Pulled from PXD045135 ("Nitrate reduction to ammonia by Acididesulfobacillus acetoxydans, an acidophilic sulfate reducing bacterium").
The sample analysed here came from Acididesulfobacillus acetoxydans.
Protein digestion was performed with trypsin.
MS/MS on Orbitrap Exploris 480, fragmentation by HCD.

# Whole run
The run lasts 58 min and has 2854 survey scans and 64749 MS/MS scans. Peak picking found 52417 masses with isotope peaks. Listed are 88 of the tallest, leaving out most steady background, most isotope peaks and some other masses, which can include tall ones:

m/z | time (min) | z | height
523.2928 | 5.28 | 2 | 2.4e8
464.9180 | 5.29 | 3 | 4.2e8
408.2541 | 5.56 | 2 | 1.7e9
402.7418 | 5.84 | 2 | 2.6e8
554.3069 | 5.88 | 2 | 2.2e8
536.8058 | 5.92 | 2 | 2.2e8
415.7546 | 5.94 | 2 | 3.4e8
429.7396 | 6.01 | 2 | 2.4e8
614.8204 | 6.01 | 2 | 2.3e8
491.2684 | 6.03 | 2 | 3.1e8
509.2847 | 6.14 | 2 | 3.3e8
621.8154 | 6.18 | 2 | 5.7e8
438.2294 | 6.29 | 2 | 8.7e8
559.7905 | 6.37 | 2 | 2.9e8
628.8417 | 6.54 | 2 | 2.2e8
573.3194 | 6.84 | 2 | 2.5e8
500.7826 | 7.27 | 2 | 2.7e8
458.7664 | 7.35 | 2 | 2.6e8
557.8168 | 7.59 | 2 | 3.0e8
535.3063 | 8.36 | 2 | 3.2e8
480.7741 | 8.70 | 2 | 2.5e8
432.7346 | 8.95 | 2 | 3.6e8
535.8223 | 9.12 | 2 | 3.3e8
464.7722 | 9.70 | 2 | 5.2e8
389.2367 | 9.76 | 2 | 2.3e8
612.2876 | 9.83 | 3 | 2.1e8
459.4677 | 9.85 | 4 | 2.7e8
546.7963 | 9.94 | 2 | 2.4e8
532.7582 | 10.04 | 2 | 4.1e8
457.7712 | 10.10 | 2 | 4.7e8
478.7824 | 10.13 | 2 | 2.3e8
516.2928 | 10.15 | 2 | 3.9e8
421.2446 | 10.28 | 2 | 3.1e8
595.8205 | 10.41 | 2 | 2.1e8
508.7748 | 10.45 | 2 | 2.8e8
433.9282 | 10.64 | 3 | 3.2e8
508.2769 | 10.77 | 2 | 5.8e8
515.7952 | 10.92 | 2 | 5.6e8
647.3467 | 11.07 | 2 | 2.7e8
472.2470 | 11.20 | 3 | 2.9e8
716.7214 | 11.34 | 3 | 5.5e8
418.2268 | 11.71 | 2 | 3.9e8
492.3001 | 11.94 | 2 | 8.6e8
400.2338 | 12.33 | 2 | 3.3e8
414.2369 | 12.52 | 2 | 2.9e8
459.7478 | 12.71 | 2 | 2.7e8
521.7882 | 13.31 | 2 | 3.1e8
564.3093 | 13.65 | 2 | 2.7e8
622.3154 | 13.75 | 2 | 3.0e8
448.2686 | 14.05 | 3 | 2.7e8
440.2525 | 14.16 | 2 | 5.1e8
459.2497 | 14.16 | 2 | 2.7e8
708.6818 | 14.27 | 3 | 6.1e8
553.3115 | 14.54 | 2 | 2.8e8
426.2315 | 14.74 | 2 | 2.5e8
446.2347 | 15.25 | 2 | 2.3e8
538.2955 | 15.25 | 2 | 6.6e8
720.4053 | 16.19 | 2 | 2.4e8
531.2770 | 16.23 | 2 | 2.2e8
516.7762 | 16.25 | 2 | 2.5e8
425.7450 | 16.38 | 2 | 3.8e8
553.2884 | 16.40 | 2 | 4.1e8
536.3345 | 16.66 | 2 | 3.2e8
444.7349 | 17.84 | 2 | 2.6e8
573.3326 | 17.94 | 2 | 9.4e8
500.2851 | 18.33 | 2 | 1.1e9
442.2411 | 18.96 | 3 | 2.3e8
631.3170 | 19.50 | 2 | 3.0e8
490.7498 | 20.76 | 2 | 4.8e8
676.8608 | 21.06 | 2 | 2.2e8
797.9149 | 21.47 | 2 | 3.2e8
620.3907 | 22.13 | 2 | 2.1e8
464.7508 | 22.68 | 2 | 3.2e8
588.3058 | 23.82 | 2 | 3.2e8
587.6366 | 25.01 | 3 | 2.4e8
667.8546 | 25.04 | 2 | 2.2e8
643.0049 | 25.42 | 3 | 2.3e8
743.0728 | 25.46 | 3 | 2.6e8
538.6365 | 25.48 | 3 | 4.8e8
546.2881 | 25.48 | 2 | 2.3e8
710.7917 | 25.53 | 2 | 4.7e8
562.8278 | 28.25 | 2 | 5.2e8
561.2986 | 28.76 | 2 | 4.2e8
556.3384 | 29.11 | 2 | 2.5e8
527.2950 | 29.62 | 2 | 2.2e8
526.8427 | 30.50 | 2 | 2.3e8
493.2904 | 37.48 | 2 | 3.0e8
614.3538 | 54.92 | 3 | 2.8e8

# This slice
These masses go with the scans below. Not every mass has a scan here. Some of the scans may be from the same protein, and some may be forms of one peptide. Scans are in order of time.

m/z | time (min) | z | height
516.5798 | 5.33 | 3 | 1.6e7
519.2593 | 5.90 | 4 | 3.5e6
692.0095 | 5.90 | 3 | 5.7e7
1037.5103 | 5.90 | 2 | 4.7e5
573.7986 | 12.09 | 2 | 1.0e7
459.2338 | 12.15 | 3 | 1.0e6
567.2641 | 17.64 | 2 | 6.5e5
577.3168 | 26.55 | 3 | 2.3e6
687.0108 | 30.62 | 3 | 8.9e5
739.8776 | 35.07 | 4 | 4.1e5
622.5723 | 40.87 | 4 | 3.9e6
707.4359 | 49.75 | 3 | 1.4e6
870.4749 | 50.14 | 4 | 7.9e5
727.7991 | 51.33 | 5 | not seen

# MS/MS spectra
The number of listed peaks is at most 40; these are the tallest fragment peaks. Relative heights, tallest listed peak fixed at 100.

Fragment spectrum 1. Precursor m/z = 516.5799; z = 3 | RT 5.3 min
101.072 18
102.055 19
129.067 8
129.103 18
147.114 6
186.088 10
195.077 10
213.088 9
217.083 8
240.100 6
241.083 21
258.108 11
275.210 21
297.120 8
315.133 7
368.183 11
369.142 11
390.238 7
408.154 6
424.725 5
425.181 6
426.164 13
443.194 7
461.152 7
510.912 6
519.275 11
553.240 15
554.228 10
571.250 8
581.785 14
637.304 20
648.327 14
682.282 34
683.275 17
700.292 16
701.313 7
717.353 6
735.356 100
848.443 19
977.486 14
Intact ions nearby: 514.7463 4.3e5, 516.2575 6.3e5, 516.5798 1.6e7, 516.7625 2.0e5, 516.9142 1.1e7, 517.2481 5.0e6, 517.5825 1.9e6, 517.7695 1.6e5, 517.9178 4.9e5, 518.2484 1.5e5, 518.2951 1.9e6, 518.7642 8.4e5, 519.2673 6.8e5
Fragment annotation:
  101.07 a(1)
  102.06 immonium E
  129.10 y(1)-18
  147.11 y(1)
  186.09 int(QG)
  217.08 int(SE)
  240.10 b(2)-18
  241.08 b(2)-17
  258.11 b(2)
  275.21 y(2)
  297.12 int(EQG-18)
  315.13 int(EQG)
  368.18 y(6)(2+)
  369.14 b(3)-17
  390.24 y(3)
  424.73 y(7)(2+)
  425.18 b(4)-18
  426.16 b(4)-17
  443.19 b(4)
  461.15 int(SEED)
  510.91 parent-17(3+)
  519.28 y(4)
  553.24 b(5)-18
  554.23 b(5)-17
  571.25 b(5)
  581.79 y(10)(2+)
  637.30 y(11)-17(2+)
  648.33 y(5)
  682.28 b(6)-18
  683.28 b(6)-17
  700.29 b(6)
  701.31 b(12)(2+)
  717.35 y(6)-18
  735.36 y(6)
  848.44 y(7)
  977.49 y(8)
Likeliest peptide: QEQGQEISEEDKK
Confidence in the match: 0.99
Competing matches: none close
Protein: Control of competence regulator ComK, YlbF/YmcA (DEACI_2602, A0A8S0WZF5)

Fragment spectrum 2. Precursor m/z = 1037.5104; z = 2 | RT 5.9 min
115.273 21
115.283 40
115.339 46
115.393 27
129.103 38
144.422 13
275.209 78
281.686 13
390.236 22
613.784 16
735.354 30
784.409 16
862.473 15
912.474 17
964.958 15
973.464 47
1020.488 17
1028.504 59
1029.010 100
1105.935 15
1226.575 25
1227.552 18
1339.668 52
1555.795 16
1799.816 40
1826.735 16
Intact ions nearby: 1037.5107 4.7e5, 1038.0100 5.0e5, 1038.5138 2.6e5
Compared with scan 1, this peptide measures about 526.29 Da heavier. Recurring here: scan 1's y(2), y(3) and y(6). Moved by the same mass: scan 1's b(2) to 784.41 (b(6) here), b(6) to 1226.58 (b(10) here).
Fragment annotation:
  129.10 y(1)-18
  275.21 y(2)
  390.24 y(3)
  735.35 y(6)
  784.41 b(6)
  1028.50 parent-18(2+)
  1029.01 parent-17(2+)
  1226.58 b(10)
  1339.67 b(11)
  1799.82 b(15)
Likeliest peptide: LQERQEQGQEISEEDKK
Confidence in the match: 0.90
Competing matches: none close
Protein: Control of competence regulator ComK, YlbF/YmcA (DEACI_2602, A0A8S0WZF5)

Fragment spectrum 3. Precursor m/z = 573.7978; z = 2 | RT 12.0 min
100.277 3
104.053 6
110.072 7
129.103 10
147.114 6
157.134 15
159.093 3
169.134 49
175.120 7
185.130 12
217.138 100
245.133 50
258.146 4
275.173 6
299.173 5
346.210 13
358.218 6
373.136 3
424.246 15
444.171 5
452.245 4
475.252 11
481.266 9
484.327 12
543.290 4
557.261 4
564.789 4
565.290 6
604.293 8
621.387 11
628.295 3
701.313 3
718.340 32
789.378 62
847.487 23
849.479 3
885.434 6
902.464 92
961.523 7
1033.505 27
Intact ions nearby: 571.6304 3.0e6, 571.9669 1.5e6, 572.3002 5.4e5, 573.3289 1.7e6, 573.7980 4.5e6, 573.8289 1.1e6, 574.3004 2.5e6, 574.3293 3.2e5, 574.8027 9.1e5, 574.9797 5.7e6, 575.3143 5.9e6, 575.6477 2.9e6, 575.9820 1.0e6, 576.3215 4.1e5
Fragment annotation:
  104.05 immonium M
  129.10 y(1)-18
  147.11 y(1)
  217.14 a(2)
  245.13 b(2)
  258.15 y(2)-17
  275.17 y(2)
  346.21 y(3)
  358.22 b(3)
  373.14 int(NEE)
  444.17 int(ANEE)
  475.25 y(4)
  564.79 parent-18(2+)
  565.29 parent-17(2+)
  604.29 y(5)
  701.31 y(6)-17
  718.34 y(6)
  789.38 y(7)
  885.43 y(8)-17
  902.46 y(8)
  1033.51 y(9)
Likeliest peptide: IMLANEEAQK
Confidence in the match: 0.99
Competing matches: none close
Protein: Control of competence regulator ComK, YlbF/YmcA (DEACI_2602, A0A8S0WZF5)
Likely co-fragmented peptide: ALNPEHPVLR (2+), giving y(1) 175.12, b(2) 185.13, b(3) 299.17, y(4) 484.33, y(5) 621.39, y(7) 847.49, y(8) 961.52

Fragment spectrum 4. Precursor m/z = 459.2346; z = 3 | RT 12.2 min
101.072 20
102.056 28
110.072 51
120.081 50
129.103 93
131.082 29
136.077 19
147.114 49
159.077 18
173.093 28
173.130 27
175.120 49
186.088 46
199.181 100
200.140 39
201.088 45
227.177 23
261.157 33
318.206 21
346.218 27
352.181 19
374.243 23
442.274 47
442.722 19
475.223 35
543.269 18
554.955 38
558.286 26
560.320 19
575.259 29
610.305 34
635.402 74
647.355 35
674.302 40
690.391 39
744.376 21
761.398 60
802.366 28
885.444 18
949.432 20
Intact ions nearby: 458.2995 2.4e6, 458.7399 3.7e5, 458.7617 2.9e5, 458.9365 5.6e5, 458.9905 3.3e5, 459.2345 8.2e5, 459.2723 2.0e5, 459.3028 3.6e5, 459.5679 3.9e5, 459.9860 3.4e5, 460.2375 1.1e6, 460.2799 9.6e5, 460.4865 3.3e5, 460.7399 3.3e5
Fragment annotation:
  101.07 immonium Q
  102.06 immonium E
  110.07 immonium H
  120.08 immonium F
  175.12 y(1)
  199.18 a(2)
  227.18 b(2)
  475.22 y(7)(2+)
  575.26 y(9)(2+)
  610.31 y(5)-64
  674.30 y(5)
  802.37 y(6)
  949.43 y(7)
Likeliest peptide: IIAEFQSM[Oxidation]QHR
Confidence in the match: 0.99
Competing matches: none close
Protein: Control of competence regulator ComK, YlbF/YmcA (DEACI_2602, A0A8S0WZF5)

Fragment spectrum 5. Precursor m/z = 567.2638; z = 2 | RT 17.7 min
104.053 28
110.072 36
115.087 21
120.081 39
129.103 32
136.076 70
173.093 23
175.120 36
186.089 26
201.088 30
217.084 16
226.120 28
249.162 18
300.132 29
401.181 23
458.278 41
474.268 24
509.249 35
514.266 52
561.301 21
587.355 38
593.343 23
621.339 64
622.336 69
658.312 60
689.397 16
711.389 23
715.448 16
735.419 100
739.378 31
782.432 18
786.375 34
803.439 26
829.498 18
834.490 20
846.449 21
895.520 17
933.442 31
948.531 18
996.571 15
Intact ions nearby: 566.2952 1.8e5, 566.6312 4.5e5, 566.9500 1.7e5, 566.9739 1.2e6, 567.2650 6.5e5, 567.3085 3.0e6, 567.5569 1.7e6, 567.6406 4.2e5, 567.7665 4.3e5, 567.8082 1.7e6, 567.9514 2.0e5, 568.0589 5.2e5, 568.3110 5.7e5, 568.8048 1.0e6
Fragment annotation:
  104.05 immonium M
  110.07 immonium H
  120.08 immonium F
  173.09 a(2)
  175.12 y(1)
  201.09 b(2)
  658.31 y(5)
  786.38 y(6)
  933.44 y(7)
Likeliest peptide: AEFQSMQHR
Confidence in the match: 0.98
Competing matches: none close
Protein: Control of competence regulator ComK, YlbF/YmcA (DEACI_2602, A0A8S0WZF5)

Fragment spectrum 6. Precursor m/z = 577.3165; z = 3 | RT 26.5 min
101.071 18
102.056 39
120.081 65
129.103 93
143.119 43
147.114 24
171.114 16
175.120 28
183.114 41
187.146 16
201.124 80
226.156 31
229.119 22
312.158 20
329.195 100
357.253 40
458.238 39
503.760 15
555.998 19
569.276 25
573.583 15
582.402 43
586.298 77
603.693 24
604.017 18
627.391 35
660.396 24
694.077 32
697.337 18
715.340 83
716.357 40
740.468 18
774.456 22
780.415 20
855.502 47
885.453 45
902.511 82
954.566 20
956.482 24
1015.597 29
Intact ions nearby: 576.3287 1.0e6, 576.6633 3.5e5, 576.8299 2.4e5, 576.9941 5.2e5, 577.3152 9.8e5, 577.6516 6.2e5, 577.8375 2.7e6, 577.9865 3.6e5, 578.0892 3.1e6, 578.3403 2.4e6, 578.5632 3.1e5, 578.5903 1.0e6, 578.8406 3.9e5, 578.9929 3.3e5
Fragment annotation:
  101.07 immonium Q
  102.06 immonium E
  120.08 immonium F
  143.12 int(GL-28)
  171.11 int(GL)
  175.12 y(1)
  329.20 y(3)
  458.24 y(4)
  569.28 y(5)-17
  586.30 y(5)
  627.39 b(6)
  697.34 y(6)-18
  715.34 y(6)
  774.46 b(7)
  885.45 y(8)
  902.51 b(9)
  956.48 y(9)
  1015.60 b(10)
Likeliest peptide: KGVLQTFAGLEQEPGR
Confidence in the match: 0.99
Competing matches: none close
Protein: Selenate reductase, YgfK subunit (DEACI_0297, A0A8S0Y4I8)

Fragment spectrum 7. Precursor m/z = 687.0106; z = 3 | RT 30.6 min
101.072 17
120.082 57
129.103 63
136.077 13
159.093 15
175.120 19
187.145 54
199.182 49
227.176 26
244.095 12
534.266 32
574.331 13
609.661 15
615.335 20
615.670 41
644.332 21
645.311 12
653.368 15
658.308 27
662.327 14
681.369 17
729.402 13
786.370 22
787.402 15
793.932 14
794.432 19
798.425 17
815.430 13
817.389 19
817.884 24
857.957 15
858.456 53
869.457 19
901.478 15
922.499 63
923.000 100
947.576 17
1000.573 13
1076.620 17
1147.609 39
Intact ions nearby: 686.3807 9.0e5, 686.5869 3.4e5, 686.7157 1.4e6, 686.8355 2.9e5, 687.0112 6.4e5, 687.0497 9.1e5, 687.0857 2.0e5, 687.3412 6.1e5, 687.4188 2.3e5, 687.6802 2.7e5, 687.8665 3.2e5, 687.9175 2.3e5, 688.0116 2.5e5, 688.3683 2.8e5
Against scan 5, the neutral mass is about 925.50 Da heavier. Shared peaks include scan 5's y(1), y(5) and y(6).
Fragment annotation:
  101.07 immonium Q
  120.08 immonium F
  175.12 y(1)
  244.10 b(2)
  658.31 y(5)
  786.37 y(6)
Likeliest peptide: NEEAQKIIAEFQSMQHR
Confidence in the match: 0.60
Competing matches: none close
Protein: Control of competence regulator ComK, YlbF/YmcA (DEACI_2602, A0A8S0WZF5), if the peptide is right

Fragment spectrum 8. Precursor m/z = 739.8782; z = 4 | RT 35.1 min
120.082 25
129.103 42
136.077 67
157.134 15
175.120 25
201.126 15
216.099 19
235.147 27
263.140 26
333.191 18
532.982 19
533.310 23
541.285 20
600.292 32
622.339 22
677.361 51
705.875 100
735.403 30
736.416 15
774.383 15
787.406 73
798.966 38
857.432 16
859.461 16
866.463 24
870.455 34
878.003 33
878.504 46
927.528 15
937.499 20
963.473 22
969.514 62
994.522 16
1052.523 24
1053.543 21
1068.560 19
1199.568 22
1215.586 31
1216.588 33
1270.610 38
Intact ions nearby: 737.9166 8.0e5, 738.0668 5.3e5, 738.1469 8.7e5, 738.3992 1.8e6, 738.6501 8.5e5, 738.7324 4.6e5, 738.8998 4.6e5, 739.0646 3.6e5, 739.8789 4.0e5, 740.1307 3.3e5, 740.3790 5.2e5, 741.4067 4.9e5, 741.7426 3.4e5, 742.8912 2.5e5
Fragment annotation:
  136.08 immonium Y
  175.12 y(1)
  201.13 int(TV)
  216.10 b(2)
  235.15 int(VY-28)
  263.14 int(VY)
  333.19 y(3)
  541.29 y(5)
  600.29 b(11)(2+)
  677.36 y(13)(2+)
  705.88 y(14)(2+)
  787.41 y(15)(2+)
  857.43 b(7)
  870.46 y(8)
  969.51 y(9)
  1199.57 b(11)
  1270.61 b(12)
Likeliest peptide: TNLEHVYLGGDALYGPSTVVESIAHGTR
Confidence in the match: 0.90
Competing matches: none close
Protein: Selenate reductase, YgfK subunit (DEACI_0297, A0A8S0Y4I8)

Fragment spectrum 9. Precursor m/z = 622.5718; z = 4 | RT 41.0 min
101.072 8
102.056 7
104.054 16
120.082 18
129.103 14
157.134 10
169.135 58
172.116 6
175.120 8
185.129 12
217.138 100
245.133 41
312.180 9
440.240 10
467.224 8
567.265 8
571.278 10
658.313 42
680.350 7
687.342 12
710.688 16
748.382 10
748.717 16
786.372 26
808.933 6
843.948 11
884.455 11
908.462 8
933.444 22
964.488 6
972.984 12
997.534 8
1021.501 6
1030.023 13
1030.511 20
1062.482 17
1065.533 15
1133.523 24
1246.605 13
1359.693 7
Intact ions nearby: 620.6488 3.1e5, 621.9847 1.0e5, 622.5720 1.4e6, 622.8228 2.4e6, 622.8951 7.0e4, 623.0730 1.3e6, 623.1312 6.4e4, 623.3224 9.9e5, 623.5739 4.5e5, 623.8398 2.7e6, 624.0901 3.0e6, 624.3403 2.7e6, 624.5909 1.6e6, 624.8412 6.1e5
Against scan 5, this peptide measures about 1353.75 Da heavier. Recurring here: that scan's y(1), y(5), y(6) and y(7).
Fragment annotation:
  101.07 immonium Q
  102.06 immonium E
  104.05 immonium M
  120.08 immonium F
  157.13 int(LA-28)
  175.12 y(1)
  185.13 int(LA)
  217.14 a(2)
  245.13 b(2)
  312.18 y(2)
  440.24 y(3)
  467.22 y(7)(2+)
  567.27 y(9)(2+)
  571.28 y(4)
  658.31 y(5)
  680.35 y(11)(2+)
  710.69 y(18)(3+)
  748.38 y(19)(3+)
  748.72 y(19)(3+) M+1
  786.37 y(6)
  843.95 y(14)(2+)
  908.46 y(15)(2+)
  933.44 y(7)
  964.49 y(16)-17(2+)
  972.98 y(16)(2+)
  1021.50 y(17)-17(2+)
  1030.02 y(17)(2+)
  1062.48 y(8)
  1065.53 y(18)(2+)
  1133.52 y(9)
  1246.61 y(10)
  1359.69 y(11)
Likeliest peptide: IMLANEEAQKIIAEFQSMQHR
Confidence in the match: 0.99
Competing matches: none close
Protein: Control of competence regulator ComK, YlbF/YmcA (DEACI_2602, A0A8S0WZF5)

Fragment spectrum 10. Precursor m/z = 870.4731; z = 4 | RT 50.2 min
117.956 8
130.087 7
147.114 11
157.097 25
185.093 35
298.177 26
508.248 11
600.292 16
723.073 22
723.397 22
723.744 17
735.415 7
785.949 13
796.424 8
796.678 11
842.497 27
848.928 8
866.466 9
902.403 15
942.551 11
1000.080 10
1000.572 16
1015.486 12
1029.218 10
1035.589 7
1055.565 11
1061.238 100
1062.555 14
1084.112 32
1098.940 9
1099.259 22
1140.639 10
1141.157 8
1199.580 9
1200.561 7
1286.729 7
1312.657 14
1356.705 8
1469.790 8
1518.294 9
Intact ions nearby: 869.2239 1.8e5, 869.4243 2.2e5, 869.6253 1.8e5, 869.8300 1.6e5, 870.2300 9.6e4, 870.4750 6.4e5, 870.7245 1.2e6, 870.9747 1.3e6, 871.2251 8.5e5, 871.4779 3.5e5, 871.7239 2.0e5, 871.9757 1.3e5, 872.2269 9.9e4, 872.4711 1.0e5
Fragment annotation:
  130.09 y(1)-17
  147.11 y(1)
  157.10 a(2)
  185.09 b(2)
  298.18 b(3)
  600.29 b(11)(2+)
  723.07 y(20)(3+)
  735.42 y(13)(2+)
  785.95 y(14)(2+)
  842.50 y(15)(2+)
  848.93 b(16)(2+)
  942.55 y(17)(2+)
  1000.08 y(18)(2+)
  1035.59 y(19)(2+)
  1061.24 y(29)(3+)
  1084.11 y(20)(2+)
  1098.94 y(30)(3+)
  1140.64 y(21)(2+)
  1199.58 b(11)
  1312.66 b(12)
  1469.79 y(27)-17(2+)
Likeliest peptide: SPLPEAGRFEDIPADTVLTAIGEQVDRELLVK
Confidence in the match: 0.90
Competing matches: none close
Protein: Selenate reductase, YgfK subunit (DEACI_0297, A0A8S0Y4I8)

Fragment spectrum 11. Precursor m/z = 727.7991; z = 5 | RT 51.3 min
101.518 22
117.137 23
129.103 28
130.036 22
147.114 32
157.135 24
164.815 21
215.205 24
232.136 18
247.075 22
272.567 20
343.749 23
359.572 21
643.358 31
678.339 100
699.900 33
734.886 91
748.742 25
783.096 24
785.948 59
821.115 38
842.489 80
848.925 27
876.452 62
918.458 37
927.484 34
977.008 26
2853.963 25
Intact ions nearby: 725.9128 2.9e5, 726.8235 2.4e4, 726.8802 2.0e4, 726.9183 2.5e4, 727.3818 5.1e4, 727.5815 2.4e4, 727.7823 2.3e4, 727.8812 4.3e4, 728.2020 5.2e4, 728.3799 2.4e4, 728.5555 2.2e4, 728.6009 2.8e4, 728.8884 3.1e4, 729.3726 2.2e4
Compared with scan 10, this peptide measures about 156.10 Da heavier. Shared peaks include scan 10's y(1), y(14)(2+) and y(15)(2+). Moved by the same mass, divided by the ion's charge: scan 10's b(11)(2+) to 678.34 (b(12)(2+) here).
Fragment annotation:
  129.10 y(1)-18
  147.11 y(1)
  643.36 y(11)(2+)
  678.34 b(12)(2+)
  699.90 y(12)(2+)
  734.89 b(13)(2+)
  785.95 y(14)(2+)
  842.49 y(15)(2+)
  876.45 b(16)(2+)
  918.46 b(17)-17(2+)
Likeliest peptide: RSPLPEAGRFEDIPADTVLTAIGEQVDRELLVK
Confidence in the match: 0.90
Competing matches: none close
Protein: Selenate reductase, YgfK subunit (DEACI_0297, A0A8S0Y4I8)

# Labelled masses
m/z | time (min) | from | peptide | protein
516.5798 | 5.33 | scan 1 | QEQGQEISEEDKK | Control of competence regulator ComK, YlbF/YmcA (A0A8S0WZF5)
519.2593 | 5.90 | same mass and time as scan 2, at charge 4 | LQERQEQGQEISEEDKK | Control of competence regulator ComK, YlbF/YmcA (A0A8S0WZF5)
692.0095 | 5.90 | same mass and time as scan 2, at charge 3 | LQERQEQGQEISEEDKK | Control of competence regulator ComK, YlbF/YmcA (A0A8S0WZF5)
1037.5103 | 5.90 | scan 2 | LQERQEQGQEISEEDKK | Control of competence regulator ComK, YlbF/YmcA (A0A8S0WZF5)
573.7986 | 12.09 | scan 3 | IMLANEEAQK | Control of competence regulator ComK, YlbF/YmcA (A0A8S0WZF5)
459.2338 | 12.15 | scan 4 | IIAEFQSM[Oxidation]QHR | Control of competence regulator ComK, YlbF/YmcA (A0A8S0WZF5)
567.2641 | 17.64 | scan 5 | AEFQSMQHR | Control of competence regulator ComK, YlbF/YmcA (A0A8S0WZF5)
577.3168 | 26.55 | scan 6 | KGVLQTFAGLEQEPGR | Selenate reductase, YgfK subunit (A0A8S0Y4I8)
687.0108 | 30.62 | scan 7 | NEEAQKIIAEFQSMQHR (uncertain) | Control of competence regulator ComK, YlbF/YmcA (A0A8S0WZF5), if the peptide is right
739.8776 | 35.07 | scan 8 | TNLEHVYLGGDALYGPSTVVESIAHGTR | Selenate reductase, YgfK subunit (A0A8S0Y4I8)
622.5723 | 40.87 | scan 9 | IMLANEEAQKIIAEFQSMQHR | Control of competence regulator ComK, YlbF/YmcA (A0A8S0WZF5)
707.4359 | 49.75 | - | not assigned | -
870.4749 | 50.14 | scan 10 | SPLPEAGRFEDIPADTVLTAIGEQVDRELLVK | Selenate reductase, YgfK subunit (A0A8S0Y4I8)
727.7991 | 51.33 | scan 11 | RSPLPEAGRFEDIPADTVLTAIGEQVDRELLVK | Selenate reductase, YgfK subunit (A0A8S0Y4I8)

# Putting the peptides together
- Scans 1, 2, 3, 4, 5 and 9: 6 peptides of Control of competence regulator ComK, YlbF/YmcA (DEACI_2602, A0A8S0WZF5). These scans cover residues 34-71 of its 137 residues. Scan 7 may belong here too.
- Scans 6, 8, 10 and 11: 4 peptides of Selenate reductase, YgfK subunit (DEACI_0297, A0A8S0Y4I8). These scans cover residues 772-804, 824-851 and 910-925 of its 1058 residues.